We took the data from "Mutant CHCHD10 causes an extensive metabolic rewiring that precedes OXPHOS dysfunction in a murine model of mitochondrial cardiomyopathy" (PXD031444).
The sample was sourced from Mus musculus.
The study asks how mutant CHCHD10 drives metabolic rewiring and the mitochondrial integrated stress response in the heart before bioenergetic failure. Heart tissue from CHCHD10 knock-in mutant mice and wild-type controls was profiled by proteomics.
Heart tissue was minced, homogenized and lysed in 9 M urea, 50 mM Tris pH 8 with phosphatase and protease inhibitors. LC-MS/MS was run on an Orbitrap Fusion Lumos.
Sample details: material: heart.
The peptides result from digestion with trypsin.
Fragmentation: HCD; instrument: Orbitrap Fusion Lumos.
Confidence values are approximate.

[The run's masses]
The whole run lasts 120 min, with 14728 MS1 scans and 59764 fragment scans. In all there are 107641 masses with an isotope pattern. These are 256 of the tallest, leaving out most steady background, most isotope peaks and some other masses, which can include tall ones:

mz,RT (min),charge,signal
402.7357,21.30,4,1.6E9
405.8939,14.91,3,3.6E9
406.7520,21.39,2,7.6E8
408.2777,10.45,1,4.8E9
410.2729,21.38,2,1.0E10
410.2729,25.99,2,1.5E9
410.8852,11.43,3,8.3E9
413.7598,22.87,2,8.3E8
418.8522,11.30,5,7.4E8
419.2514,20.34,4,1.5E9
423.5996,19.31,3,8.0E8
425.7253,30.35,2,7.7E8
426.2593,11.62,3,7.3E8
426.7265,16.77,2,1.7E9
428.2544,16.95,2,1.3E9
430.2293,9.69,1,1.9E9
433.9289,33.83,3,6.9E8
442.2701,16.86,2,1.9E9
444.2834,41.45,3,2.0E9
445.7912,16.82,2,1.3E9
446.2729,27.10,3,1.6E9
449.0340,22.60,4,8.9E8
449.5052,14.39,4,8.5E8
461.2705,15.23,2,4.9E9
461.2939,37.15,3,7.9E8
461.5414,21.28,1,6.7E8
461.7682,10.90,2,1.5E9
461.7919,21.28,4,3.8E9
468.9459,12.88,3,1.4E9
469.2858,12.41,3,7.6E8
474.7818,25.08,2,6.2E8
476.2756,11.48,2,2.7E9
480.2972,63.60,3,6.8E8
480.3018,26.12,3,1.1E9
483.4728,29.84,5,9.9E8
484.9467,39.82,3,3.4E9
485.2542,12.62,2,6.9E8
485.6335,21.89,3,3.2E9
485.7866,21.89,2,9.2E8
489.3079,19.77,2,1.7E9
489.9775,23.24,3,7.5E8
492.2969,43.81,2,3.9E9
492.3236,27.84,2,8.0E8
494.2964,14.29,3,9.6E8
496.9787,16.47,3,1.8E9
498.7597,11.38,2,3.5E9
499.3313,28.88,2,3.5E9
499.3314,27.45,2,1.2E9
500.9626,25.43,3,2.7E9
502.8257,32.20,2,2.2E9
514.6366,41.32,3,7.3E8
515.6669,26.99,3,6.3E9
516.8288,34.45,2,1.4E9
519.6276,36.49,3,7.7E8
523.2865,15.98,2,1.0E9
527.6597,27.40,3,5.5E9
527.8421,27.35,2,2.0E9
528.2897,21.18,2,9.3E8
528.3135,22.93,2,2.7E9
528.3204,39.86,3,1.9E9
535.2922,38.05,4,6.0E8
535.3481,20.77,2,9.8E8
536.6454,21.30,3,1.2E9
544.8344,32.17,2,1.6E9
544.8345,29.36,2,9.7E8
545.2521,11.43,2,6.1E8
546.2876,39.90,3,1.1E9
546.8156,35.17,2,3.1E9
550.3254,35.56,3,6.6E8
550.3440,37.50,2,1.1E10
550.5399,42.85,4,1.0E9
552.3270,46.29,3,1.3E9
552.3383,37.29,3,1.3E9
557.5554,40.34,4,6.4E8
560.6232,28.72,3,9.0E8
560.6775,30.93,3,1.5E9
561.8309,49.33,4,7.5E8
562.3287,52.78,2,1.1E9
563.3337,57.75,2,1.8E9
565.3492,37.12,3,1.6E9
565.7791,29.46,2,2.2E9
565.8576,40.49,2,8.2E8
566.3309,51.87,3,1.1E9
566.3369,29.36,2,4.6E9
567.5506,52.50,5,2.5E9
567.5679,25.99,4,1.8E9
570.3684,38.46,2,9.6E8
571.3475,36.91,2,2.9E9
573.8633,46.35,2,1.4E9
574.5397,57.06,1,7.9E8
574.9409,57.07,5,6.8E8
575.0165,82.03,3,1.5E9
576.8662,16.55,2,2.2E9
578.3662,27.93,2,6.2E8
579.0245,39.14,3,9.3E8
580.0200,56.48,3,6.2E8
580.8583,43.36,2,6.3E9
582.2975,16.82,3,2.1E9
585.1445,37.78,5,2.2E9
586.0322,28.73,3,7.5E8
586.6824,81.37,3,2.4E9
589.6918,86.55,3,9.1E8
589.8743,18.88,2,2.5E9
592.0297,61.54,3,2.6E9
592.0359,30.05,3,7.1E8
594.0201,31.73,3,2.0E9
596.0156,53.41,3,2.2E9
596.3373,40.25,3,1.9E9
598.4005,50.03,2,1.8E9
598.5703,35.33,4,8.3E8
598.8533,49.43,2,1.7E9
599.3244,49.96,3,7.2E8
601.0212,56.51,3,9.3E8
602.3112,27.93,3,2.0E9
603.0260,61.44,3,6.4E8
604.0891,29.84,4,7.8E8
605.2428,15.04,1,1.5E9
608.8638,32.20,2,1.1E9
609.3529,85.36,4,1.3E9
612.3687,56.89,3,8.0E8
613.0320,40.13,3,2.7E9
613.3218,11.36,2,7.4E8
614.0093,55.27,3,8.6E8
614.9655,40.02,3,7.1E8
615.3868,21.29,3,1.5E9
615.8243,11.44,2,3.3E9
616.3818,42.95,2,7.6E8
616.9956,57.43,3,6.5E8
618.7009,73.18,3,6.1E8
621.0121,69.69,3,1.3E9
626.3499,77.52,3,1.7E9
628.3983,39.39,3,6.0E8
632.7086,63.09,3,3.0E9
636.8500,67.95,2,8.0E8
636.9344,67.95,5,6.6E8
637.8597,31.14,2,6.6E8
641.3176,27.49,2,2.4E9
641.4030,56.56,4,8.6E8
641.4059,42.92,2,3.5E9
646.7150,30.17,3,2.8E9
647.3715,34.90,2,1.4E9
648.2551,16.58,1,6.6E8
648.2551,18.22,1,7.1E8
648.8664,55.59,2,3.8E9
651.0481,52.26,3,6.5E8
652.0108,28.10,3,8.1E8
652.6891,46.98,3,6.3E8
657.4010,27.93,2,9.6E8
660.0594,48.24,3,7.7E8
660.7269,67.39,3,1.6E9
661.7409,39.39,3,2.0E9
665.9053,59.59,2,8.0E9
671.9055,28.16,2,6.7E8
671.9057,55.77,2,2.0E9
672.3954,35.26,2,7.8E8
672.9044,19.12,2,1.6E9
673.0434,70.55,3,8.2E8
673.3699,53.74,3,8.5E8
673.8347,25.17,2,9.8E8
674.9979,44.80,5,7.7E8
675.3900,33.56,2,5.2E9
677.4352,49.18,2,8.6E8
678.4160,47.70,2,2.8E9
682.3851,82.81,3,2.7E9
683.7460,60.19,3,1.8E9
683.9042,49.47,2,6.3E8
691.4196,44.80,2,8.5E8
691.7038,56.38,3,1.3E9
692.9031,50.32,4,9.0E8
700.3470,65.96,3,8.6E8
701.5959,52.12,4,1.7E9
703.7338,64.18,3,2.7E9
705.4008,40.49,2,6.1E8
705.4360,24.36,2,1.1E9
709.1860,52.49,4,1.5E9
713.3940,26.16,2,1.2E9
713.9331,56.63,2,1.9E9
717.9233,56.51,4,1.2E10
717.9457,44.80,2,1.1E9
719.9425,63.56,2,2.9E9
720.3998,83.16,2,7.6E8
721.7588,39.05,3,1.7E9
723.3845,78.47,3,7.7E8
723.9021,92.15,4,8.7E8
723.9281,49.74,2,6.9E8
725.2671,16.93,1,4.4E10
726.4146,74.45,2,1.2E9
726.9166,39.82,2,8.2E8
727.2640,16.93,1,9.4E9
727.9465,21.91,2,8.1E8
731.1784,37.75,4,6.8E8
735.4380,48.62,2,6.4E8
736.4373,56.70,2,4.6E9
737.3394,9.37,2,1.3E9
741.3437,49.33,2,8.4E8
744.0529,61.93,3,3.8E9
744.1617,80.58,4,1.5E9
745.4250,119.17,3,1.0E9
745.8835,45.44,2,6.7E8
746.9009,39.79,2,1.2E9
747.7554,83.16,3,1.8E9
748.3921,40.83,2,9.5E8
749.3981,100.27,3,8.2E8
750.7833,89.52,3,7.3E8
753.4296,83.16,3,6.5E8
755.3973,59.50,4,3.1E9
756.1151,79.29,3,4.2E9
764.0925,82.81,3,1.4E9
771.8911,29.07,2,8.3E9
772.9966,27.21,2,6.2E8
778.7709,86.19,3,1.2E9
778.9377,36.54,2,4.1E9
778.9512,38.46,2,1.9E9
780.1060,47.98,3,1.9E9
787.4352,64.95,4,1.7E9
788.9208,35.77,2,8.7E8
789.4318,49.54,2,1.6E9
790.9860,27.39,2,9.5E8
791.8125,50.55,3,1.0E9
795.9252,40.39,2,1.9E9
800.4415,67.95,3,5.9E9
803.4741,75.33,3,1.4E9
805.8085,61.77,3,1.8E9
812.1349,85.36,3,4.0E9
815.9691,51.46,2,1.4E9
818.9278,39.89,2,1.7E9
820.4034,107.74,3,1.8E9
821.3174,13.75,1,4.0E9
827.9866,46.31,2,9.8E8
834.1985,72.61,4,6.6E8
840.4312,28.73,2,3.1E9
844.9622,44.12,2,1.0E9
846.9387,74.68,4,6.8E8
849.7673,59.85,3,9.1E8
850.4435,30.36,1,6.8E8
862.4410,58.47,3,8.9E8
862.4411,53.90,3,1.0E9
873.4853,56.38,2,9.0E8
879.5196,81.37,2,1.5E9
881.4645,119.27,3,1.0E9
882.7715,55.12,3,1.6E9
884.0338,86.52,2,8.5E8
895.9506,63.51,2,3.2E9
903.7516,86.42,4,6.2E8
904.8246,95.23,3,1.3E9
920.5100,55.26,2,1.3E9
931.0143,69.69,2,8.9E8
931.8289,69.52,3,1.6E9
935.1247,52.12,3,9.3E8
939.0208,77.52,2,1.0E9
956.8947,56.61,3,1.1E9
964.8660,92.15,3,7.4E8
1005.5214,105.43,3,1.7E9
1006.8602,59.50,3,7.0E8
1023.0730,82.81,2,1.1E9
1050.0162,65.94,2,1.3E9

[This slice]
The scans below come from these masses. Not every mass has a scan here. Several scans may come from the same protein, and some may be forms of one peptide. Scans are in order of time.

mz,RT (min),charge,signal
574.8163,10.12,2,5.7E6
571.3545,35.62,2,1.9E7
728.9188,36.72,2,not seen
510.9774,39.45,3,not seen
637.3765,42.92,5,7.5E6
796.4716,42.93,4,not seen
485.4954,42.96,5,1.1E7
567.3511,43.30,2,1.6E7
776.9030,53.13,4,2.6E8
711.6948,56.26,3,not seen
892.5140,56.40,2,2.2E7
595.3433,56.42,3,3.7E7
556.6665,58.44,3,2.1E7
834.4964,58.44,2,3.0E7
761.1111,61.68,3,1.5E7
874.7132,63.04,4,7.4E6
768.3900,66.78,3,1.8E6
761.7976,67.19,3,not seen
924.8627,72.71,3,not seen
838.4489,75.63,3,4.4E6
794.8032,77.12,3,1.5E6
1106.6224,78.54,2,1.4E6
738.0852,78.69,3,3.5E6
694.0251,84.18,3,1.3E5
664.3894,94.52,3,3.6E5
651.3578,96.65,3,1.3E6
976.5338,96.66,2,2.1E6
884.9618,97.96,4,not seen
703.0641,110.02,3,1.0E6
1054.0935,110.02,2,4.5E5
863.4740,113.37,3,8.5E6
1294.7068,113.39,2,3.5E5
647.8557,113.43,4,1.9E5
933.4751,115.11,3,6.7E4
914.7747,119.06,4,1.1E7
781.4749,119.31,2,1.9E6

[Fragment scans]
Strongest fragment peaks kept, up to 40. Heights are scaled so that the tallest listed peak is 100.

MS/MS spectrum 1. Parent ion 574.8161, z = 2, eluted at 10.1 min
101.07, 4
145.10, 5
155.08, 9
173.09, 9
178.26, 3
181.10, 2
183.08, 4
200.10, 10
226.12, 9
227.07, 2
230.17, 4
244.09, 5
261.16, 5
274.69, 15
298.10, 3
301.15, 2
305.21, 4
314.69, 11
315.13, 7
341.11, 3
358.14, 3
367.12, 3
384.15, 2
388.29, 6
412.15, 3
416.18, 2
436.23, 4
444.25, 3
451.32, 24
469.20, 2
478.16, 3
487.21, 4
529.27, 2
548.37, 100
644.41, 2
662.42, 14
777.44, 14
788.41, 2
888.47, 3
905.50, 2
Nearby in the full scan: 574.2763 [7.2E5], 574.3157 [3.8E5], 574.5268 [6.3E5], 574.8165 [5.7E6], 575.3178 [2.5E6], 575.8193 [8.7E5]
Labelled peaks:
m/z 101.07: imm(Q)
m/z 145.10: a2
m/z 155.08: b2-H2O
m/z 173.09: b2
m/z 200.10: internal-AQ
m/z 226.12: b3-H2O
m/z 244.09: internal-QD
m/z 301.15: internal-TAQ
m/z 305.21: cleaved tag
m/z 315.13: internal-AQD
m/z 358.14: internal-QDN
m/z 416.18: internal-TAQD
m/z 444.25: y5-H2O++
m/z 451.32: y1
m/z 469.20: b5-H2O
m/z 487.21: b5
m/z 548.37: y2
m/z 644.41: y3-H2O
m/z 662.42: y3
m/z 777.44: y4
m/z 888.47: y5-NH3
m/z 905.50: y5
Assignment: ATAQDNPK(tmtpro) 0.99

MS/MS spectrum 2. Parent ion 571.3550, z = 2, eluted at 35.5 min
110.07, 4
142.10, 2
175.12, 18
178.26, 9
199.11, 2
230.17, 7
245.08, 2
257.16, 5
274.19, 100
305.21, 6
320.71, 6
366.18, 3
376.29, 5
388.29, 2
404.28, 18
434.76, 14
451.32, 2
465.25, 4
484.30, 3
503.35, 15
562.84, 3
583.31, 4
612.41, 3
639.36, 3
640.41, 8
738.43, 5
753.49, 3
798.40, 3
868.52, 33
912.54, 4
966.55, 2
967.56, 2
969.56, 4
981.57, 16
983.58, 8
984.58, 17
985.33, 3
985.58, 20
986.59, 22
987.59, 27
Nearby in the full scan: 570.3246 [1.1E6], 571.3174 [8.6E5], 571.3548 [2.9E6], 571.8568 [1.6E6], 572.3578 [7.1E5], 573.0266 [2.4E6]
Labelled peaks:
m/z 110.07: imm(H)
m/z 175.12: y1
m/z 257.16: y2-NH3
m/z 274.19: y2
m/z 305.21: cleaved tag
m/z 366.18: internal-HLD
m/z 376.29: a1
m/z 404.28: b1
m/z 434.76: b5++
m/z 465.25: internal-VHLD
m/z 484.30: b6++
m/z 503.35: b2
m/z 562.84: precursor-NH3++
m/z 612.41: a3
m/z 639.36: y5
m/z 640.41: b3
m/z 738.43: y6
m/z 753.49: b4
m/z 868.52: b5
Assignment: (tmtpro)-VVHLDVR 0.99

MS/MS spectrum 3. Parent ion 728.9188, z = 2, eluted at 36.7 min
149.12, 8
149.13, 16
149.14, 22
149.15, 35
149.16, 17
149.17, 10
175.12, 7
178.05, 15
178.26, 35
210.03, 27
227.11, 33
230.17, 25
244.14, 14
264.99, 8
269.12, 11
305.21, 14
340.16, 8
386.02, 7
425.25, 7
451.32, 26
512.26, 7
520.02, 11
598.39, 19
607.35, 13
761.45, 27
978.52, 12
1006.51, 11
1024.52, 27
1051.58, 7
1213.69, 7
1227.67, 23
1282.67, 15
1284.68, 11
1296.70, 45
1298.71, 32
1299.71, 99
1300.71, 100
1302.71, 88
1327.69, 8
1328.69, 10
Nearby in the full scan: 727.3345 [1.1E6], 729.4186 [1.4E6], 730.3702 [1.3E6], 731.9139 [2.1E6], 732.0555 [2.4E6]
Labelled peaks:
m/z 227.11: b2-NH3
m/z 244.14: b2
m/z 305.21: cleaved tag
m/z 451.32: y1
m/z 512.26: b5
m/z 598.39: y2
m/z 607.35: y8++
m/z 761.45: y3
m/z 978.52: a9
m/z 1006.51: b9
m/z 1213.69: y8
Assignment: SRPGNALYFK(tmtpro) 0.99

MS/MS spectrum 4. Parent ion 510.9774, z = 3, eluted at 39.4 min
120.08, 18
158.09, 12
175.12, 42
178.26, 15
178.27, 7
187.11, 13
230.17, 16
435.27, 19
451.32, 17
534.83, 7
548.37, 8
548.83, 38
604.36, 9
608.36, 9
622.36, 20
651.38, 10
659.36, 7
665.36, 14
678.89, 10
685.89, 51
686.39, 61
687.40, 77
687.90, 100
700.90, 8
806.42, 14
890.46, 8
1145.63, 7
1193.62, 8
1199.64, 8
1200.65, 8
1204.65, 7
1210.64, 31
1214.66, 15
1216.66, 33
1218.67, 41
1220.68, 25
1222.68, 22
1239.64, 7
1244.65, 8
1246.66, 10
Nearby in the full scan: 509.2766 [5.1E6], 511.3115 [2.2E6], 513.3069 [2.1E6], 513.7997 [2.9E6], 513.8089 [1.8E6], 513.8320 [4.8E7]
Labelled peaks:
m/z 120.08: imm(F)
m/z 158.09: y1-NH3
m/z 175.12: y1
m/z 435.27: y3
m/z 548.83: b4++
m/z 622.36: b5++
m/z 665.36: y5
Assignment: (tmtpro)-K(tmtpro)ETEFLR 0.99

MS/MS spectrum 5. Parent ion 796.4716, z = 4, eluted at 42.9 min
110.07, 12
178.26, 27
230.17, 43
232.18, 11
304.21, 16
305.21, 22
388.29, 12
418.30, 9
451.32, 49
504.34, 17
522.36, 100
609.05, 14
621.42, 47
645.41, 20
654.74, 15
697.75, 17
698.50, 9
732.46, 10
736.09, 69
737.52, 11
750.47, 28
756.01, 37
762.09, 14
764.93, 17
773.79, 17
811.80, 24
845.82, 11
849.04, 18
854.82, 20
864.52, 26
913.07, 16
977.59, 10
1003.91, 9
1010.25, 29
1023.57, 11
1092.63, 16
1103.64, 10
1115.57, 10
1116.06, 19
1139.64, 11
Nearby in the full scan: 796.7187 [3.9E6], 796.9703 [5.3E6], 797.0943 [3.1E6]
Labelled peaks:
m/z 110.07: imm(H)
m/z 305.21: cleaved tag
m/z 451.32: y1
m/z 504.34: b5+++
m/z 522.36: y2
m/z 609.05: b8+++
m/z 621.42: y3
m/z 654.74: b9+++
m/z 697.75: b10+++
m/z 698.50: b4++
m/z 732.46: y4-H2O
m/z 736.09: b11+++
m/z 737.52: b1
m/z 750.47: y4
m/z 756.01: b5++
m/z 773.79: b12+++
m/z 811.80: b13+++
m/z 849.04: b7++
m/z 854.82: b14+++
m/z 864.52: y5
m/z 913.07: b8++
m/z 977.59: y6
m/z 1092.63: y7
m/z 1103.64: b11++
Assignment: (tmtpro)-K(tmtpro)IIK(tmtpro)DGEQHEDLNEVAK(tmtpro) 0.99

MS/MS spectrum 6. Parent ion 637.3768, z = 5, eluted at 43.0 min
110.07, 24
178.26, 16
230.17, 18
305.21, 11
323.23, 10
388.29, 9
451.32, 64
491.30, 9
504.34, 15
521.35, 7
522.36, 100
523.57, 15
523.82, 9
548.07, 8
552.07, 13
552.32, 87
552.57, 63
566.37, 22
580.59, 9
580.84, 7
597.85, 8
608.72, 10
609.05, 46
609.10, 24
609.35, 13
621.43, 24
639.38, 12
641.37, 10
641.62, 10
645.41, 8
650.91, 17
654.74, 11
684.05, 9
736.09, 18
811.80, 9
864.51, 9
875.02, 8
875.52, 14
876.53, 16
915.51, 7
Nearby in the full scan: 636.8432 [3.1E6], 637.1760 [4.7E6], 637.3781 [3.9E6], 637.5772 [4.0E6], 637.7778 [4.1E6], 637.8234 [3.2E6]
Same neutral mass as scan 5, at another charge and at about the same time. Recurring here: that scan's b8+++, b9+++, b11+++, b13+++, y1, y2, y3 and y5.
Labelled peaks:
m/z 110.07: imm(H)
m/z 305.21: cleaved tag
m/z 451.32: y1
m/z 504.34: b5+++
m/z 522.36: y2
m/z 566.37: b7+++
m/z 609.05: b8+++
m/z 621.43: y3
m/z 654.74: b9+++
m/z 736.09: b11+++
m/z 811.80: b13+++
m/z 864.51: y5
Assignment: (tmtpro)-K(tmtpro)IIK(tmtpro)DGEQHEDLNEVAK(tmtpro) 0.99

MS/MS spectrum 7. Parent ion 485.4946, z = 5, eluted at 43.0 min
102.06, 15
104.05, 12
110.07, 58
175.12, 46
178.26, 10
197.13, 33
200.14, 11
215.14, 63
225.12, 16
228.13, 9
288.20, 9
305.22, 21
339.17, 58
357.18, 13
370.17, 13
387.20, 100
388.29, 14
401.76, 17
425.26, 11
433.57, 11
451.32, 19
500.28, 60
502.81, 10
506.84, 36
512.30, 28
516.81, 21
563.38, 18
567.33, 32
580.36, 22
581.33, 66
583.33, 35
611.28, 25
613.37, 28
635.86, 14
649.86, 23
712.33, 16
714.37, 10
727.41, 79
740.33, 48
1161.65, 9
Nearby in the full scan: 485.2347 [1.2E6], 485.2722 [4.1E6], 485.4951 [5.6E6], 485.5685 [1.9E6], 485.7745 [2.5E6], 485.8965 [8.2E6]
Labelled peaks:
m/z 102.06: imm(E)
m/z 110.07: imm(H)
m/z 305.22: cleaved tag
m/z 401.76: b4++
m/z 433.57: b8+++
m/z 451.32: y1
m/z 506.84: y3++
m/z 516.81: b6++
m/z 563.38: y4++
m/z 580.36: y2
m/z 581.33: b7++
m/z 649.86: b8++
m/z 1161.65: b7
Assignment: (tmtpro)-IRLDTEEHLK(tmtpro)EK(tmtpro) 0.99

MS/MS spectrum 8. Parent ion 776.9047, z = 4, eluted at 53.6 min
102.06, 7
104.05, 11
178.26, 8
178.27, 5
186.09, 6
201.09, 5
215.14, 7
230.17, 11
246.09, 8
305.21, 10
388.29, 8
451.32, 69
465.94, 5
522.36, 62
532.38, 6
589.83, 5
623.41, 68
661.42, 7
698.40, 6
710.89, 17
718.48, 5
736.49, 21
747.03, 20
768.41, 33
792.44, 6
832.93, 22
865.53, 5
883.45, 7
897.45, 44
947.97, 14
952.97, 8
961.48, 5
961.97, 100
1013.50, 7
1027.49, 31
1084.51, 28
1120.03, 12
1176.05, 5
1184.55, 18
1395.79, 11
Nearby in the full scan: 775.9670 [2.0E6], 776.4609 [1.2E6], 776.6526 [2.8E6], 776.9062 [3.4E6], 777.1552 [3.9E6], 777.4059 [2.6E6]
Labelled peaks: no assignments
Assignment: unidentified

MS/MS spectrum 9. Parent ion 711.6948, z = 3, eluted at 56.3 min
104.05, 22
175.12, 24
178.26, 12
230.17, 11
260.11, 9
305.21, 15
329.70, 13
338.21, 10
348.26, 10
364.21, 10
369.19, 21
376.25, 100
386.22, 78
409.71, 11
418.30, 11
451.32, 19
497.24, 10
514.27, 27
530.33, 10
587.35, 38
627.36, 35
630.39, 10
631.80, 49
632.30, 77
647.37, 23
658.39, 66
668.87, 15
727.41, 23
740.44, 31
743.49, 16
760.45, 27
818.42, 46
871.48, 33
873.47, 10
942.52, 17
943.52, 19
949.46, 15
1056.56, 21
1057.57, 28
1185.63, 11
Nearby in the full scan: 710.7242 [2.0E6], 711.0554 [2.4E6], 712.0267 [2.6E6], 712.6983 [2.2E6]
Labelled peaks:
m/z 104.05: imm(M)
m/z 175.12: y1
m/z 260.11: internal-MQ
m/z 305.21: cleaved tag
m/z 348.26: a1
m/z 369.19: y3-NH3
m/z 376.25: b1
m/z 386.22: y3
m/z 497.24: y4-NH3
m/z 514.27: y4
m/z 530.33: b3
m/z 587.35: b4
m/z 627.36: y5
m/z 630.39: a5
m/z 658.39: b5
m/z 740.44: y6
m/z 818.42: b6
m/z 871.48: y7
m/z 942.52: y8
m/z 943.52: y8 13C
m/z 949.46: b7
m/z 1056.56: y9
Assignment: (tmtpro)-APGGAC(cam)MQNAMLLQPNR 0.99

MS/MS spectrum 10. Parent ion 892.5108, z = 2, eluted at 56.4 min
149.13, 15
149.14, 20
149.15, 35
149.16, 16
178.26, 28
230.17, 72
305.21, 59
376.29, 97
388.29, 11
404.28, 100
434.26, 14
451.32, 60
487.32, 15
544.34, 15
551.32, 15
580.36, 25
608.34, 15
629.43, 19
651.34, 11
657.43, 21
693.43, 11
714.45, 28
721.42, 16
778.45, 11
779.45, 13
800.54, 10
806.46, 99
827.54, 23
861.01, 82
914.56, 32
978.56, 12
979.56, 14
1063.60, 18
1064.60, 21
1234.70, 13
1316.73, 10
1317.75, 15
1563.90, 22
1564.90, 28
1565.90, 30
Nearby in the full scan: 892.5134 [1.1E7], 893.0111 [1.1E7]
Labelled peaks:
m/z 305.21: cleaved tag
m/z 376.29: a1
m/z 404.28: b1
m/z 451.32: y1
m/z 487.32: b2-CH4SO
m/z 544.34: b3-CH4SO
m/z 551.32: b2
m/z 580.36: y2
m/z 608.34: b3
m/z 657.43: b4-CH4SO
m/z 693.43: a4
m/z 714.45: b5-CH4SO
m/z 721.42: b4
m/z 778.45: b5
m/z 806.46: y4
m/z 827.54: b6-CH4SO
m/z 914.56: b7-CH4SO
m/z 978.56: b7
m/z 979.56: b7 13C
m/z 1063.60: y7
m/z 1064.60: y7 13C
m/z 1316.73: y10-CH4SO
m/z 1317.75: y10-CH4SO 13C
Assignment: (tmtpro)-VM(ox)GLGLSPEEK(tmtpro) 0.99

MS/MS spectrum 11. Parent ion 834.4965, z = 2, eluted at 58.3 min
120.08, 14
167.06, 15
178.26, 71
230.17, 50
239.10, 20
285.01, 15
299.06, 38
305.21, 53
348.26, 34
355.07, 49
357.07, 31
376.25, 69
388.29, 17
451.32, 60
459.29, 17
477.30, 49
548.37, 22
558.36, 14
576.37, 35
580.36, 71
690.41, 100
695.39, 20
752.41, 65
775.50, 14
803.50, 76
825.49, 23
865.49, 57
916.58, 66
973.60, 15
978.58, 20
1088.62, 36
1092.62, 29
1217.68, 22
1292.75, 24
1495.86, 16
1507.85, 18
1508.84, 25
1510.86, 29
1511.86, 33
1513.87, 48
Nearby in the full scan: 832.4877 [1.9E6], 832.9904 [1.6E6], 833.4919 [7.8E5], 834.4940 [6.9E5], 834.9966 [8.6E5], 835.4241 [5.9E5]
Labelled peaks:
m/z 305.21: cleaved tag
m/z 348.26: a1
m/z 376.25: b1
m/z 451.32: y1
m/z 459.29: b2-H2O
m/z 477.30: b2
m/z 548.37: a3
m/z 558.36: b3-H2O
m/z 576.37: b3
m/z 580.36: y2
m/z 690.41: b4
m/z 695.39: y3
m/z 752.41: y4
m/z 775.50: a5
m/z 803.50: b5
m/z 825.49: precursor-H2O++
m/z 865.49: y5
m/z 916.58: b6
m/z 973.60: b7
m/z 978.58: y6
m/z 1088.62: b8
m/z 1092.62: y7
m/z 1217.68: b9
m/z 1292.75: y9
Assignment: (tmtpro)-ATVNLLGDEK(tmtpro) 0.99

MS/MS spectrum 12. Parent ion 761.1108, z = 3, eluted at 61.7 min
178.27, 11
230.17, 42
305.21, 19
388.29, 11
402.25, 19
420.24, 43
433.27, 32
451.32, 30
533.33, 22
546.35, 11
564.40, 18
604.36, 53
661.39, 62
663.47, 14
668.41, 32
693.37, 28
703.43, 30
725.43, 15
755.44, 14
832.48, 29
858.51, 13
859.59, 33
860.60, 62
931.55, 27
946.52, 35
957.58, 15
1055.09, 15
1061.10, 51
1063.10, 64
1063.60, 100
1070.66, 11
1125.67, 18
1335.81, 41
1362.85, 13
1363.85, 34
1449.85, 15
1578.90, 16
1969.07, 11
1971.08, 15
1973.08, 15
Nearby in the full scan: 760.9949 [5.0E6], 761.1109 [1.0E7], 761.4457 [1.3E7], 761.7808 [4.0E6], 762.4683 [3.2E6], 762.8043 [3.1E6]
Labelled peaks:
m/z 305.21: cleaved tag
m/z 402.25: y4
m/z 420.24: b1
m/z 533.33: b2
m/z 604.36: b3
m/z 668.41: y9++
m/z 693.37: y6
m/z 703.43: b4
m/z 725.43: y10++
m/z 755.44: precursor-NH3+++
m/z 832.48: b5
m/z 931.55: y14++
m/z 946.52: b6
m/z 1125.67: y7
m/z 1335.81: y9
m/z 1449.85: y10
m/z 1578.90: y11
Assignment: (tmtpro)-DLAVENPIK(tmtpro)YQGLGR 0.99

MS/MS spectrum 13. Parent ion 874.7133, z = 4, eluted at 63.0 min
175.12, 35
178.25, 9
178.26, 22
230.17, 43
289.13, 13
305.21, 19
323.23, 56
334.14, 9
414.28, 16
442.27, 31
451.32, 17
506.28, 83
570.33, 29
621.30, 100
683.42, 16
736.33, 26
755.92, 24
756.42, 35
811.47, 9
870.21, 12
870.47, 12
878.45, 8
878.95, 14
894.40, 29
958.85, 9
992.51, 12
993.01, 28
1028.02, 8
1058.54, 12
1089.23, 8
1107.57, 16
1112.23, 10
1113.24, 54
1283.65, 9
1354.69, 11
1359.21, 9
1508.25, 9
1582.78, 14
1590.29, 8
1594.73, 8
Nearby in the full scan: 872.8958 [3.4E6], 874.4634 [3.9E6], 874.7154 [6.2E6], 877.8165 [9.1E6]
Labelled peaks: no assignments
Assignment: unidentified

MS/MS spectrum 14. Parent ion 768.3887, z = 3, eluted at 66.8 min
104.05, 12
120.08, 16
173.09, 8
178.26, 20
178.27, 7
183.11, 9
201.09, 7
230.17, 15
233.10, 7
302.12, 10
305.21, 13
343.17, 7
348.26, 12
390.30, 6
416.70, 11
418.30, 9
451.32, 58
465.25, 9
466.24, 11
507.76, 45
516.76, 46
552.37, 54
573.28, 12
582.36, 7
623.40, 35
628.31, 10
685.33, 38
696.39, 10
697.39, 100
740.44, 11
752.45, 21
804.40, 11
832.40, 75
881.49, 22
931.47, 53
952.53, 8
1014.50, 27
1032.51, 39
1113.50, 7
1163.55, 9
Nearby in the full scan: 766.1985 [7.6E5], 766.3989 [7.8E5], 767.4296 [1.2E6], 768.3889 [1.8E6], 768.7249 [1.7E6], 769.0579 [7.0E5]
Labelled peaks:
m/z 104.05: imm(M)
m/z 120.08: imm(F)
m/z 173.09: internal-TA
m/z 201.09: internal-AE
m/z 233.10: internal-TM
m/z 305.21: cleaved tag
m/z 451.32: y1
m/z 465.25: b1
m/z 552.37: y2
m/z 623.40: y3
m/z 628.31: b2
m/z 685.33: b3
m/z 752.45: y4
m/z 804.40: a4
m/z 832.40: b4
m/z 881.49: y5
m/z 931.47: b5
m/z 952.53: y6
m/z 1014.50: b6-H2O
m/z 1032.51: b6
m/z 1163.55: b7
Assignment: (tmtpro)-C(cam)YGFVTMSTAEEATK(tmtpro) 0.99

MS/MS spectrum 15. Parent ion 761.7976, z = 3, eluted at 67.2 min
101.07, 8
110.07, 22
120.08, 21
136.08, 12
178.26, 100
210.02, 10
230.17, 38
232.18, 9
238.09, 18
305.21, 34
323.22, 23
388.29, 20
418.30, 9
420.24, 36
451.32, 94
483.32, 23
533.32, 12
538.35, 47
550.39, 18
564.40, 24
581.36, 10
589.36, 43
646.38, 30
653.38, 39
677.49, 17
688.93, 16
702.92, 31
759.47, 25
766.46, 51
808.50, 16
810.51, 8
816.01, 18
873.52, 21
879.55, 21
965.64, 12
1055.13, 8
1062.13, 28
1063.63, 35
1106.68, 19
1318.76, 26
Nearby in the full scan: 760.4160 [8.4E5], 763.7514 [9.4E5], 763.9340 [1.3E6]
Labelled peaks:
m/z 305.21: cleaved tag
m/z 420.24: b1
m/z 451.32: y1
m/z 483.32: b3++
m/z 533.32: b2
m/z 538.35: y2
m/z 589.36: b5++
m/z 646.38: b6++
m/z 653.38: y3
m/z 702.92: b7++
m/z 759.47: b8++
m/z 766.46: y4
m/z 816.01: b9++
m/z 873.52: b10++
m/z 879.55: y5
m/z 965.64: b3
m/z 1106.68: y7
m/z 1318.76: y9
Assignment: (tmtpro)-DIK(tmtpro)PDNLLLDSK(tmtpro) 0.99

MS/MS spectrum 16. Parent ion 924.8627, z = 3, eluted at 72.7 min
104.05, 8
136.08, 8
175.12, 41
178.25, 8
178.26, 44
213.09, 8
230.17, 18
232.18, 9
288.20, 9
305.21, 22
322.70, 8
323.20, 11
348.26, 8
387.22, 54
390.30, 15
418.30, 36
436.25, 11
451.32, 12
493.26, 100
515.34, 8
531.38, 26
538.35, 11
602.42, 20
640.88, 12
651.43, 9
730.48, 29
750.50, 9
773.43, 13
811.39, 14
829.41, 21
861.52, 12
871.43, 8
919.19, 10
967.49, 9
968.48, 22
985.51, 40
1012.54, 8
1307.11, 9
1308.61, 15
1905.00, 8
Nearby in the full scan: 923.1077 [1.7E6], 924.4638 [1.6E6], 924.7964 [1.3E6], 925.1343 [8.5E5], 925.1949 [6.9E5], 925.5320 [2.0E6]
Labelled peaks:
m/z 104.05: imm(M)
m/z 175.12: y1
m/z 288.20: y2
m/z 305.21: cleaved tag
m/z 436.25: b1
m/z 538.35: y4
m/z 640.88: b6++
m/z 651.43: y5
m/z 750.50: y6
m/z 919.19: precursor-NH3+++
m/z 1905.00: y16
Assignment: (tmtpro)-MK(tmtpro)PISDQEENELVILHLR 0.90
Probably co-isolated: (tmtpro)-ILAQMTGTEYMQDPDEEALRR, 3+, precursor 924.46. Ions: y4 515.34, b2 531.38, b3 602.42, b4 730.48, y6 773.43, b5 861.52, y8 985.51

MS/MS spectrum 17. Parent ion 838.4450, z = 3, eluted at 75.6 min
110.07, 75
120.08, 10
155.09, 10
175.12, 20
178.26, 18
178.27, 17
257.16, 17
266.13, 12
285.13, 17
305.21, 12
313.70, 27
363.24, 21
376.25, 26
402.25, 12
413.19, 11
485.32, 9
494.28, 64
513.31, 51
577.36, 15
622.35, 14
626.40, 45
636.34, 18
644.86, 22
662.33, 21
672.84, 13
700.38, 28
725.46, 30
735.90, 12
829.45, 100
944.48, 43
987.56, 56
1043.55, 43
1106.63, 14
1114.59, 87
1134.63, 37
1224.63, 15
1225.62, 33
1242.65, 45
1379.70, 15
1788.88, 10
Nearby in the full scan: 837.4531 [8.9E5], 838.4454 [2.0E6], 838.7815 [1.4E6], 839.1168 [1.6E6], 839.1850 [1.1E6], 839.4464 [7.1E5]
Labelled peaks:
m/z 110.07: imm(H)
m/z 120.08: imm(F)
m/z 175.12: y1
m/z 257.16: b2++
m/z 266.13: internal-HQ
m/z 285.13: internal-FH
m/z 305.21: cleaved tag
m/z 313.70: b3++
m/z 363.24: b4++
m/z 376.25: b1
m/z 402.25: y3
m/z 413.19: internal-FHQ
m/z 485.32: a2
m/z 494.28: b6++
m/z 513.31: b2
m/z 626.40: b3
m/z 636.34: b8++
m/z 700.38: b9++
m/z 725.46: b4
m/z 735.90: b10++
m/z 829.45: y7
m/z 944.48: y8
m/z 987.56: b6
m/z 1043.55: y9
m/z 1106.63: a7
m/z 1114.59: y10
m/z 1134.63: b7
m/z 1224.63: y11-H2O
m/z 1225.62: y11-NH3
m/z 1242.65: y11
m/z 1379.70: y12
m/z 1788.88: y15
Assignment: (tmtpro)-AHLVFDFHQAVDGLQEVQR 0.99

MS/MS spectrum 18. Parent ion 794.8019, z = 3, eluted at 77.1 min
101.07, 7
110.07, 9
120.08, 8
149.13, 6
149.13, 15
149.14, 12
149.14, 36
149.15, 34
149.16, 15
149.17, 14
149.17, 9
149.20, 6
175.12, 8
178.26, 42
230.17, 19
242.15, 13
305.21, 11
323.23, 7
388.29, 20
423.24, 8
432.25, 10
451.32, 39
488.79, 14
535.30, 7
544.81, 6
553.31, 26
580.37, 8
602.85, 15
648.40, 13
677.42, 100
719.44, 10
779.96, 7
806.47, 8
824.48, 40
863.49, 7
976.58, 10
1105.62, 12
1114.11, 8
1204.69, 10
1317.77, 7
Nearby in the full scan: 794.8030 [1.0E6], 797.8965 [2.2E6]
Labelled peaks:
m/z 101.07: imm(Q)
m/z 120.08: imm(F)
m/z 242.15: internal-IQ
m/z 305.21: cleaved tag
m/z 423.24: b6-H2O++
m/z 432.25: b6++
m/z 451.32: y1
m/z 488.79: b7++
m/z 544.81: b8-NH3++
m/z 553.31: b8++
m/z 580.37: y2
m/z 602.85: b9++
m/z 648.40: b3
m/z 677.42: y3
m/z 719.44: b4
m/z 779.96: b12++
m/z 806.47: b5
m/z 824.48: y4
m/z 863.49: b6
m/z 976.58: b7
m/z 1105.62: b8
m/z 1204.69: b9
m/z 1317.77: b10
Assignment: K(tmtpro)SQASGIEVIQLFPEK(tmtpro) 0.80; or (tmtpro)-KSQASGIEVIQLFPEK(tmtpro) 0.20
The doubt is over which residue is modified.

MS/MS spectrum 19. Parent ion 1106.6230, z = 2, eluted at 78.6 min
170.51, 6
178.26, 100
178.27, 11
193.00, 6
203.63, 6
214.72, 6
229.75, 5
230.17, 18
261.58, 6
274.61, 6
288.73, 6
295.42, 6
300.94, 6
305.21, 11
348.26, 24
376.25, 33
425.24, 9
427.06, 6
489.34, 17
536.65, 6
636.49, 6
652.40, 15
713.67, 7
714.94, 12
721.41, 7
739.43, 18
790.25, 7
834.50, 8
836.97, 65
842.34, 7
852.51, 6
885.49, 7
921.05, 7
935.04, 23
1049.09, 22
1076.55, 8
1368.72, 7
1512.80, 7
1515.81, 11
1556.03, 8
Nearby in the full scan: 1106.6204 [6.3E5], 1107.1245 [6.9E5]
Labelled peaks:
m/z 305.21: cleaved tag
m/z 348.26: a1
m/z 376.25: b1
m/z 425.24: y4-H2O
m/z 489.34: b2
m/z 652.40: b3
m/z 714.94: b8++
m/z 721.41: b4-H2O
m/z 739.43: b4
m/z 834.50: b5-H2O
m/z 836.97: b10++
m/z 852.51: b5
m/z 885.49: b11++
m/z 935.04: b12++
m/z 1049.09: b14++
Assignment: (tmtpro)-ALYSLGSK(tmtpro)EDPVLDP 0.99

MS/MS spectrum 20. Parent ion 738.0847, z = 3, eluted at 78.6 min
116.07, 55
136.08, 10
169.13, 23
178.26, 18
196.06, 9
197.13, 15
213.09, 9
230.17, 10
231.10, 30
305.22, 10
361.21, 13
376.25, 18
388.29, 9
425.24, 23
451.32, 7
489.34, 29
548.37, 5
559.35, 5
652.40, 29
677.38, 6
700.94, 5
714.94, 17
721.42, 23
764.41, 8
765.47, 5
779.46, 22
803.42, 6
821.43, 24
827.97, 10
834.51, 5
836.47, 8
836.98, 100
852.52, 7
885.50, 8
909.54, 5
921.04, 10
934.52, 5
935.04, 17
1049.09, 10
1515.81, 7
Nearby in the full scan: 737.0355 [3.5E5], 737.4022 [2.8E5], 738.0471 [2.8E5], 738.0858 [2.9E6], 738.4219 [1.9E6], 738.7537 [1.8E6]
The same neutral mass as scan 19, in a different charge state and at about the same time. The peaks in common include scan 19's b2, b3, b5, b8++, b10++, b11++, b12++ and b14++.
Labelled peaks:
m/z 116.07: y1
m/z 136.08: imm(Y)
m/z 169.13: internal-PV-CO
m/z 197.13: internal-PV
m/z 213.09: y2-H2O
m/z 231.10: y2
m/z 305.22: cleaved tag
m/z 376.25: b1
m/z 425.24: y4-H2O
m/z 489.34: b2
m/z 652.40: b3
m/z 677.38: internal-K(tmtpro)ED
m/z 714.94: b8++
m/z 721.42: b4-H2O
m/z 764.41: internal-SK(tmtpro)ED
m/z 779.46: b9++
m/z 827.97: b10-H2O++
m/z 834.51: b5-H2O
m/z 836.98: b10++
m/z 852.52: b5
m/z 885.50: b11++
m/z 909.54: b6
m/z 935.04: b12++
m/z 1049.09: b14++
Assignment: (tmtpro)-ALYSLGSK(tmtpro)EDPVLDP 0.99

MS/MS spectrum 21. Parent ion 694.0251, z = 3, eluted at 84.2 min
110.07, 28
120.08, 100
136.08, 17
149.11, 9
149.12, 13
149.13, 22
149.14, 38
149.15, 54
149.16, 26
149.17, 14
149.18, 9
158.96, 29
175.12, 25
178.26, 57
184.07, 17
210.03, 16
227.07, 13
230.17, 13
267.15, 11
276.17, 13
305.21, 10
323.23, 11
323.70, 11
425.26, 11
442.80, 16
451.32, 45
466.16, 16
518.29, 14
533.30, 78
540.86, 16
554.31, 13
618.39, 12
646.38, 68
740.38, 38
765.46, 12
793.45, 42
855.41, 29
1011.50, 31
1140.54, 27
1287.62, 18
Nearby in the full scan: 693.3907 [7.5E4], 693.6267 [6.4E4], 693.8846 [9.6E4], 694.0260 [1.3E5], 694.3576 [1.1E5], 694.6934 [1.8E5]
Labelled peaks:
m/z 110.07: imm(H)
m/z 120.08: imm(F)
m/z 175.12: y1
m/z 305.21: cleaved tag
m/z 425.26: y3
m/z 533.30: b2
m/z 554.31: y4
m/z 618.39: a3
m/z 646.38: b3
m/z 740.38: y5
m/z 765.46: a4
m/z 793.45: b4
m/z 855.41: y6
m/z 1011.50: y8
m/z 1140.54: y9
m/z 1287.62: y10
Assignment: (tmtpro)-NNLFFEGVDWEHIR 0.99

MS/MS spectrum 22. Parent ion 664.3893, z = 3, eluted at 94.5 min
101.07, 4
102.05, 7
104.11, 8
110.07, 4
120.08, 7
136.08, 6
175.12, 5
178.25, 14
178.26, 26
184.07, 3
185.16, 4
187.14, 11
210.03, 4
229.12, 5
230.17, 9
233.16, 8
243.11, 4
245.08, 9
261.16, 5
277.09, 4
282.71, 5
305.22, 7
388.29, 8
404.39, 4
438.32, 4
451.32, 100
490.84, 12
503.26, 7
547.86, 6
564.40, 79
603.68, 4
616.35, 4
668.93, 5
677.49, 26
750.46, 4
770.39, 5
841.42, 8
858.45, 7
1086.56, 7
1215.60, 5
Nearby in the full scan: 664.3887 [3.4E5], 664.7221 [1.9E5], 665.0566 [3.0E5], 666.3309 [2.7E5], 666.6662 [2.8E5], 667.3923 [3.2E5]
Labelled peaks:
m/z 101.07: imm(Q)
m/z 102.05: imm(E)
m/z 120.08: imm(F)
m/z 229.12: internal-LD
m/z 233.16: a2
m/z 243.11: internal-QN
m/z 245.08: internal-DE
m/z 261.16: b2
m/z 282.71: y2++
m/z 305.22: cleaved tag
m/z 451.32: y1
m/z 503.26: b4
m/z 564.40: y2
m/z 616.35: b5
m/z 677.49: y3
m/z 770.39: b7-NH3
m/z 841.42: b8-NH3
m/z 858.45: b8
m/z 1086.56: b10
m/z 1215.60: b11
Assignment: IFQNLNGALDEVILK(tmtpro) 0.99

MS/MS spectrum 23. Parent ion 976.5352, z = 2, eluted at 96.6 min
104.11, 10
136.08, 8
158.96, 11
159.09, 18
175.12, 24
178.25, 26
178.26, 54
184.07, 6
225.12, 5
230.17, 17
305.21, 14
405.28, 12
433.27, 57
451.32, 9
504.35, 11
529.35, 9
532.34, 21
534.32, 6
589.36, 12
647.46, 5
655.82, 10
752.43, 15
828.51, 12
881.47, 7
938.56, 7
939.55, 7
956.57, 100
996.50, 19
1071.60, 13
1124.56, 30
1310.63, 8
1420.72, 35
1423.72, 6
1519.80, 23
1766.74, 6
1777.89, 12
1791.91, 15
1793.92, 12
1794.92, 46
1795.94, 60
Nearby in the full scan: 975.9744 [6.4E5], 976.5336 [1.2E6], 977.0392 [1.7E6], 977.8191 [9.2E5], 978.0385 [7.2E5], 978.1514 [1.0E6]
Labelled peaks:
m/z 136.08: imm(Y)
m/z 159.09: imm(W)
m/z 175.12: y1
m/z 305.21: cleaved tag
m/z 405.28: a1
m/z 433.27: b1
m/z 504.35: a2
m/z 529.35: y4
m/z 532.34: b2
m/z 589.36: b3
m/z 752.43: b4
m/z 828.51: y6
m/z 881.47: b5
m/z 939.55: y7-NH3
m/z 956.57: y7
m/z 996.50: b6
m/z 1071.60: y8
m/z 1124.56: b7
m/z 1310.63: b8
m/z 1420.72: y11
m/z 1423.72: b9
m/z 1519.80: y12
Assignment: (tmtpro)-QVGYEDQWLQLLR 0.99

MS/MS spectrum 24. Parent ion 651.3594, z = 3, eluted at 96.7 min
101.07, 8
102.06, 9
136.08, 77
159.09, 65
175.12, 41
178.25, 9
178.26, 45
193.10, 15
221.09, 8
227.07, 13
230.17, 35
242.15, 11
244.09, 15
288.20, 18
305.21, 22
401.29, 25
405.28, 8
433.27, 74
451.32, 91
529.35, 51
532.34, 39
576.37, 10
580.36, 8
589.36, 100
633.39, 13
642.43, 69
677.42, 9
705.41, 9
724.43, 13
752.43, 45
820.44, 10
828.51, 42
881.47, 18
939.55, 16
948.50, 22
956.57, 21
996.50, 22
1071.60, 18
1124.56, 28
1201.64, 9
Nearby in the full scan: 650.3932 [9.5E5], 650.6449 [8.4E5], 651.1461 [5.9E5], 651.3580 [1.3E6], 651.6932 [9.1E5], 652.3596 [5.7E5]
Same neutral mass as scan 23, in a different charge state and at about the same time. The peaks in common include scan 23's b5, b6, b7, y1, y4, y6, y7 and y8.
Labelled peaks:
m/z 101.07: imm(Q)
m/z 102.06: imm(E)
m/z 136.08: imm(Y)
m/z 159.09: imm(W)
m/z 175.12: y1
m/z 193.10: internal-GY-CO
m/z 221.09: internal-GY
m/z 242.15: internal-LQ
m/z 244.09: internal-DQ
m/z 288.20: y2
m/z 305.21: cleaved tag
m/z 401.29: y3
m/z 405.28: a1
m/z 433.27: b1
m/z 529.35: y4
m/z 532.34: b2
m/z 589.36: b3
m/z 642.43: y5
m/z 724.43: a4
m/z 752.43: b4
m/z 828.51: y6
m/z 881.47: b5
m/z 939.55: y7-NH3
m/z 956.57: y7
m/z 996.50: b6
m/z 1071.60: y8
m/z 1124.56: b7
Assignment: (tmtpro)-QVGYEDQWLQLLR 0.99

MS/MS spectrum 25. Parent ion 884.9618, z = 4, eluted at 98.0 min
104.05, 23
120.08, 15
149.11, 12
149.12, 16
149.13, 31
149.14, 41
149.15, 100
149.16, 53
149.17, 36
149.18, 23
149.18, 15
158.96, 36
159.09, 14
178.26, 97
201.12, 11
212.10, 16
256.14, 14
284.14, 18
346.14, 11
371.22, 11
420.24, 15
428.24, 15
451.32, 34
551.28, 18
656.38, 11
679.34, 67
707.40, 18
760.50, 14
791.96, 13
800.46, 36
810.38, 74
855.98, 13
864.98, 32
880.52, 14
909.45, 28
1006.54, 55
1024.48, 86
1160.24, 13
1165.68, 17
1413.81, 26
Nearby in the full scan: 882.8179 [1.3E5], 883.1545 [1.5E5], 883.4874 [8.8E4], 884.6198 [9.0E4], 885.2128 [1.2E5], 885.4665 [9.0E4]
Labelled peaks:
m/z 104.05: imm(M)
m/z 120.08: imm(F)
m/z 159.09: imm(W)
m/z 201.12: internal-VT
m/z 256.14: internal-PW-CO
m/z 284.14: internal-PW
m/z 346.14: internal-MVD
m/z 420.24: b1
m/z 451.32: y1
m/z 551.28: b2
m/z 679.34: b3
m/z 707.40: y10++
m/z 800.46: y12++
m/z 810.38: b4
m/z 855.98: y13-H2O++
m/z 864.98: y13++
m/z 880.52: y5
m/z 909.45: b5
m/z 1006.54: y15++
m/z 1024.48: b6
m/z 1165.68: y8
m/z 1413.81: y10
Assignment: (tmtpro)-DMQMVDLQTGTPWESVTFTALGTDRK(tmtpro) isolated at M+1 0.98

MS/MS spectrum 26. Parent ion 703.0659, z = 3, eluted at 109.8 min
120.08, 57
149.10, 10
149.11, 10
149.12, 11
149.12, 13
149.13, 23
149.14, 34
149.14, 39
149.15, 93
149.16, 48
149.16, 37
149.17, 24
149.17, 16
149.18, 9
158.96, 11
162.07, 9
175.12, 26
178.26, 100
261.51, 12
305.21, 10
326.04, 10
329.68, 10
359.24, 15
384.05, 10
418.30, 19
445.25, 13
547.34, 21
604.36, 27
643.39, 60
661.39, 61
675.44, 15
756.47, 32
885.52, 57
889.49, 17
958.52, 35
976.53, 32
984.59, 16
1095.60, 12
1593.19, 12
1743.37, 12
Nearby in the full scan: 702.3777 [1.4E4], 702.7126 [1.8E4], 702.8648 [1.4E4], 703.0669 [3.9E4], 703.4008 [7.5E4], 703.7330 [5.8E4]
Labelled peaks:
m/z 120.08: imm(F)
m/z 175.12: y1
m/z 305.21: cleaved tag
m/z 359.24: y3
m/z 418.30: b1
m/z 547.34: b2
m/z 643.39: y6
m/z 661.39: b3
m/z 756.47: y7
m/z 885.52: y8
m/z 889.49: b5
m/z 958.52: b6-H2O
m/z 976.53: b6
m/z 984.59: y9
Assignment: (tmtpro)-LENIDSFVELGQVALR 0.99

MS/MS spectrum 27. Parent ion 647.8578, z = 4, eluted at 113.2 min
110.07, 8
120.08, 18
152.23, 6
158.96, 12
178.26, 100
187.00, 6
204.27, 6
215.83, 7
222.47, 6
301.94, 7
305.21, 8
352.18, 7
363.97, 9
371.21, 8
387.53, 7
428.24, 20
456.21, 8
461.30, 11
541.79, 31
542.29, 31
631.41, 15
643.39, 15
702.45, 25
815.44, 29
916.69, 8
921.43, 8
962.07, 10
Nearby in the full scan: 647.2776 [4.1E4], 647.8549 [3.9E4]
Labelled peaks:
m/z 120.08: imm(F)
m/z 305.21: cleaved tag
m/z 456.21: internal-PTEQ
m/z 461.30: b2
m/z 631.41: b4
m/z 643.39: y5
m/z 702.45: b5
m/z 815.44: y7
Assignment: (tmtpro)-VGIGAFPTEQINEIGDLLQNR 0.90

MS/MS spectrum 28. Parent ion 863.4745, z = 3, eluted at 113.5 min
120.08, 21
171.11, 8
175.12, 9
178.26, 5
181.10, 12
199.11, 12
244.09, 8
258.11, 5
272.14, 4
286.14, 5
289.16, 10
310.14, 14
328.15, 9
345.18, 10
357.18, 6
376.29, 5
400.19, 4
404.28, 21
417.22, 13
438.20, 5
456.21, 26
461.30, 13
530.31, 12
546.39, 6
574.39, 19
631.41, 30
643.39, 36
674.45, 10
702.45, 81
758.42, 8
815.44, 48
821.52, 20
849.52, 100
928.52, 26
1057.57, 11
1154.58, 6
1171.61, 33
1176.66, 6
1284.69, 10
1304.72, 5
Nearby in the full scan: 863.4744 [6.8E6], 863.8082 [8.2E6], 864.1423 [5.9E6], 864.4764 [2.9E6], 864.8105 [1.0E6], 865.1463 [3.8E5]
Same neutral mass as scan 27, at another charge and at about the same time. Recurring here: that scan's b2, b4, b5, y5 and y7.
Labelled peaks:
m/z 120.08: imm(F)
m/z 171.11: internal-GI
m/z 175.12: y1
m/z 181.10: internal-PT-H2O
m/z 199.11: internal-PT
m/z 244.09: internal-NE
m/z 258.11: internal-EQ
m/z 272.14: y2-NH3
m/z 286.14: internal-IGD
m/z 289.16: y2
m/z 310.14: internal-PTE-H2O
m/z 328.15: internal-PTE
m/z 357.18: internal-INE
m/z 376.29: a1
m/z 400.19: y3-NH3
m/z 404.28: b1
m/z 417.22: y3
m/z 456.21: internal-PTEQ
m/z 461.30: b2
m/z 530.31: y4
m/z 546.39: a3
m/z 574.39: b3
m/z 631.41: b4
m/z 643.39: y5
m/z 674.45: a5
m/z 702.45: b5
m/z 758.42: y6
m/z 815.44: y7
m/z 821.52: a6
m/z 849.52: b6
m/z 928.52: y8
m/z 1057.57: y9
m/z 1154.58: y10-NH3
m/z 1171.61: y10
m/z 1176.66: b9
m/z 1284.69: y11
m/z 1304.72: b10
Assignment: (tmtpro)-VGIGAFPTEQINEIGDLLQNR 0.99

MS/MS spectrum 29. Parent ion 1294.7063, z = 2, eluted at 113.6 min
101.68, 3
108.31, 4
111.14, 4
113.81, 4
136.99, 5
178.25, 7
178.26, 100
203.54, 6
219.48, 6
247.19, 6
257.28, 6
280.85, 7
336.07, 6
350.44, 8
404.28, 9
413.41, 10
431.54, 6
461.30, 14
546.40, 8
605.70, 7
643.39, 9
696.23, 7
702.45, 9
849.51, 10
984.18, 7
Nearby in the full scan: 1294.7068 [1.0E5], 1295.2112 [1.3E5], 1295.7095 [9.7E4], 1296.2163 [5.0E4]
Same neutral mass as scan 28, in a different charge state and at about the same time. Shared peaks include that scan's b1, b2, b5, b6 and y5.
Labelled peaks:
m/z 404.28: b1
m/z 461.30: b2
m/z 546.40: a3
m/z 643.39: y5
m/z 702.45: b5
m/z 849.51: b6
Assignment: (tmtpro)-VGIGAFPTEQINEIGDLLQNR 0.90

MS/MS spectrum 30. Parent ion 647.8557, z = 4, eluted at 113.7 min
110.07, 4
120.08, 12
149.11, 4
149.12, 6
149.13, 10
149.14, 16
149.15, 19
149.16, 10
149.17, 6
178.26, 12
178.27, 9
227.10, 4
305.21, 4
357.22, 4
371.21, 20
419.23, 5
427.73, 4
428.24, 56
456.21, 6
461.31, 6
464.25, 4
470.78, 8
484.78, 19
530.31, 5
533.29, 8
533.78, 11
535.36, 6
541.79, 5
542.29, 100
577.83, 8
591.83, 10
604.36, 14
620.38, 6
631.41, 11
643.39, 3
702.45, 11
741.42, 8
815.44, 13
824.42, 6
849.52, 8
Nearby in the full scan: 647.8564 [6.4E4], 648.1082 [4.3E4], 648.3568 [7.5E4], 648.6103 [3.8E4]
The same neutral mass as scan 29, in a different charge state and at about the same time. Shared peaks include scan 29's b2, b5, b6 and y5.
Labelled peaks:
m/z 120.08: imm(F)
m/z 305.21: cleaved tag
m/z 461.31: b2
m/z 530.31: y4
m/z 631.41: b4
m/z 643.39: y5
m/z 702.45: b5
m/z 815.44: y7
m/z 849.52: b6
Assignment: (tmtpro)-VGIGAFPTEQINEIGDLLQNR 0.90

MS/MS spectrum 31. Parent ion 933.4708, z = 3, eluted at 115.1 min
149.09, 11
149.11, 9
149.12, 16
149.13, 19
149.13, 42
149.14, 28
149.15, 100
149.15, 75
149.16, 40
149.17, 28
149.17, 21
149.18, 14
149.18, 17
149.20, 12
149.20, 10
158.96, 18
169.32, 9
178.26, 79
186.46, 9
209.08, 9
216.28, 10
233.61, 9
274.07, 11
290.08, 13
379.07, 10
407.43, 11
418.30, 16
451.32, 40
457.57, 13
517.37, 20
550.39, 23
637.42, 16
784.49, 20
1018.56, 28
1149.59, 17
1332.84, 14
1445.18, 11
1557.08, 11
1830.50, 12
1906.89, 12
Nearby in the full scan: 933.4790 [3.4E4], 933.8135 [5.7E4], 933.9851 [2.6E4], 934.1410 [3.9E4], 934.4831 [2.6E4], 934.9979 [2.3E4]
Labelled peaks:
m/z 418.30: b1
m/z 451.32: y1
m/z 517.37: b2
m/z 550.39: y2
m/z 637.42: y3
m/z 784.49: y4
m/z 1018.56: b6
m/z 1149.59: b7
Assignment: (tmtpro)-LVWEDAMTQFC(cam)EAEFSVK(tmtpro) 0.90

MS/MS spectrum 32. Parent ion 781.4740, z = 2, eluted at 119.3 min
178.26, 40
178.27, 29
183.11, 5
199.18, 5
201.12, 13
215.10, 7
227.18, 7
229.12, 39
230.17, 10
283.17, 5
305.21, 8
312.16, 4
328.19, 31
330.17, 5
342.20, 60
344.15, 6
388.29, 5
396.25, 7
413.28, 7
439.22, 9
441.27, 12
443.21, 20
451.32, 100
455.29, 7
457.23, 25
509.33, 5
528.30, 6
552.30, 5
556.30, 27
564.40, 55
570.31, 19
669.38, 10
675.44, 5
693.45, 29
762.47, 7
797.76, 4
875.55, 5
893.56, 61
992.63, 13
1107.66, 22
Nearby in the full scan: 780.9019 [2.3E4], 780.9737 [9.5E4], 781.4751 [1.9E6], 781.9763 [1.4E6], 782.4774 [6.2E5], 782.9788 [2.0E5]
Labelled peaks:
m/z 199.18: internal-IL-CO
m/z 201.12: a2
m/z 215.10: internal-DV
m/z 227.18: internal-IL
m/z 229.12: b2
m/z 305.21: cleaved tag
m/z 312.16: internal-LSE-H2O
m/z 328.19: internal-LDV
m/z 330.17: internal-LSE
m/z 342.20: b3
m/z 441.27: internal-ILDV
m/z 451.32: y1
m/z 455.29: b4
m/z 457.23: internal-DILD
m/z 552.30: b5-H2O
m/z 564.40: y2
m/z 570.31: b5
m/z 669.38: b6
m/z 675.44: y3-H2O
m/z 693.45: y3
m/z 762.47: y4-H2O
m/z 875.55: y5-H2O
m/z 893.56: y5
m/z 992.63: y6
m/z 1107.66: y7
Assignment: LDILDVLSEIK(tmtpro) 0.99

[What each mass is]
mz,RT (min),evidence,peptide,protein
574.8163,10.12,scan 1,ATAQDNPK(tmtpro),Aifm1
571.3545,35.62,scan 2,(tmtpro)-VVHLDVR,Aifm1
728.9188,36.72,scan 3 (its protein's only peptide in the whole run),SRPGNALYFK(tmtpro),Sgcd (rests on one peptide)
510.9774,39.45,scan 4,(tmtpro)-K(tmtpro)ETEFLR,Stk38 (or a close relative)
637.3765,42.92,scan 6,(tmtpro)-K(tmtpro)IIK(tmtpro)DGEQHEDLNEVAK(tmtpro),Aifm1
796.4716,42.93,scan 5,(tmtpro)-K(tmtpro)IIK(tmtpro)DGEQHEDLNEVAK(tmtpro),Aifm1
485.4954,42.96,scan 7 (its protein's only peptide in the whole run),(tmtpro)-IRLDTEEHLK(tmtpro)EK(tmtpro),Pnpt1 (rests on one peptide)
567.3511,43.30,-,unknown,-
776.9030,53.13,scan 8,unknown,-
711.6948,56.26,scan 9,(tmtpro)-APGGAC(cam)MQNAMLLQPNR,Adprh
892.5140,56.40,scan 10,(tmtpro)-VM(ox)GLGLSPEEK(tmtpro),Aifm1
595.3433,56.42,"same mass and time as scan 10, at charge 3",(tmtpro)-VM(ox)GLGLSPEEK(tmtpro),Aifm1
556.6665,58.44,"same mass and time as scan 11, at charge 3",(tmtpro)-ATVNLLGDEK(tmtpro),Reep5
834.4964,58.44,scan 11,(tmtpro)-ATVNLLGDEK(tmtpro),Reep5
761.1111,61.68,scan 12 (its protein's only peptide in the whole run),(tmtpro)-DLAVENPIK(tmtpro)YQGLGR,Bcs1l (rests on one peptide)
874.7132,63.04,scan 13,unknown,-
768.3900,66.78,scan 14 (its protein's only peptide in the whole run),(tmtpro)-C(cam)YGFVTMSTAEEATK(tmtpro),Safb (rests on one peptide)
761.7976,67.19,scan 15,(tmtpro)-DIK(tmtpro)PDNLLLDSK(tmtpro),Stk38
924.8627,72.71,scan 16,(tmtpro)-MK(tmtpro)PISDQEENELVILHLR,Tbc1d4
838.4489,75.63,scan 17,(tmtpro)-AHLVFDFHQAVDGLQEVQR,Adss1
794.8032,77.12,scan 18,K(tmtpro)SQASGIEVIQLFPEK(tmtpro) (site uncertain),Aifm1
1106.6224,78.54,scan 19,(tmtpro)-ALYSLGSK(tmtpro)EDPVLDP,Adprh
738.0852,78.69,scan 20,(tmtpro)-ALYSLGSK(tmtpro)EDPVLDP,Adprh
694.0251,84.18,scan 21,(tmtpro)-NNLFFEGVDWEHIR,Stk38
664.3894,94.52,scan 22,IFQNLNGALDEVILK(tmtpro),Plod3
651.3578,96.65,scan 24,(tmtpro)-QVGYEDQWLQLLR,Plod3
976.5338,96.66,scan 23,(tmtpro)-QVGYEDQWLQLLR,Plod3
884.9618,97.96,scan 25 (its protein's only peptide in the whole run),(tmtpro)-DMQMVDLQTGTPWESVTFTALGTDRK(tmtpro) isolated at M+1,Bcs1l (rests on one peptide)
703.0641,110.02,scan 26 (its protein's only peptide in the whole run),(tmtpro)-LENIDSFVELGQVALR,Ncstn (rests on one peptide)
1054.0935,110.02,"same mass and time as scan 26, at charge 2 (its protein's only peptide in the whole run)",(tmtpro)-LENIDSFVELGQVALR,Ncstn (rests on one peptide)
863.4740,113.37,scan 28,(tmtpro)-VGIGAFPTEQINEIGDLLQNR,Adss1
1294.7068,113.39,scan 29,(tmtpro)-VGIGAFPTEQINEIGDLLQNR,Adss1
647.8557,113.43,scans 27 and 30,(tmtpro)-VGIGAFPTEQINEIGDLLQNR,Adss1
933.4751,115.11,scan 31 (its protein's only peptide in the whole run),(tmtpro)-LVWEDAMTQFC(cam)EAEFSVK(tmtpro),Ecm1 (rests on one peptide)
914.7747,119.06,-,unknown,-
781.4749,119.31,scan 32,LDILDVLSEIK(tmtpro),Adss1

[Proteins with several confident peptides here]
- Scans 1, 2, 5, 6, 10 and 18: 5 peptides of Apoptosis-inducing factor 1, mitochondrial (Aifm1, Q9Z0X1). These scans cover residues 98-108, 232-238, 321-336, 510-517 and 589-605 of its 612 residues.
- Scans 4, 15 and 21: 3 peptides of Serine/threonine-protein kinase 38 (Stk38, Q91VJ4). These scans cover residues 72-78, 212-223 and 378-391 of its 465 residues. 1 of the peptides could also come from a close relative.
- Scans 9, 19 and 20: 2 peptides of ADP-ribosylhydrolase ARH1 (Adprh, P54923). These scans cover residues 103-119 and 348-362 of its 362 residues.
- Scans 12 and 25: 2 peptides of Mitochondrial chaperone BCS1 (Bcs1l, Q9CZP5). These scans cover residues 120-145 and 292-306 of its 418 residues.
- Scans 17, 27, 28, 29, 30 and 32: 3 peptides of Adenylosuccinate synthetase isozyme 1 (Adss1, P28650). These scans cover residues 134-152, 305-325 and 364-374 of its 457 residues.
- Scans 22, 23 and 24: 2 peptides of Multifunctional procollagen lysine hydroxylase and glycosyltransferase LH3 (Plod3, Q9R0E1). These scans cover residues 221-235 and 619-631 of its 741 residues.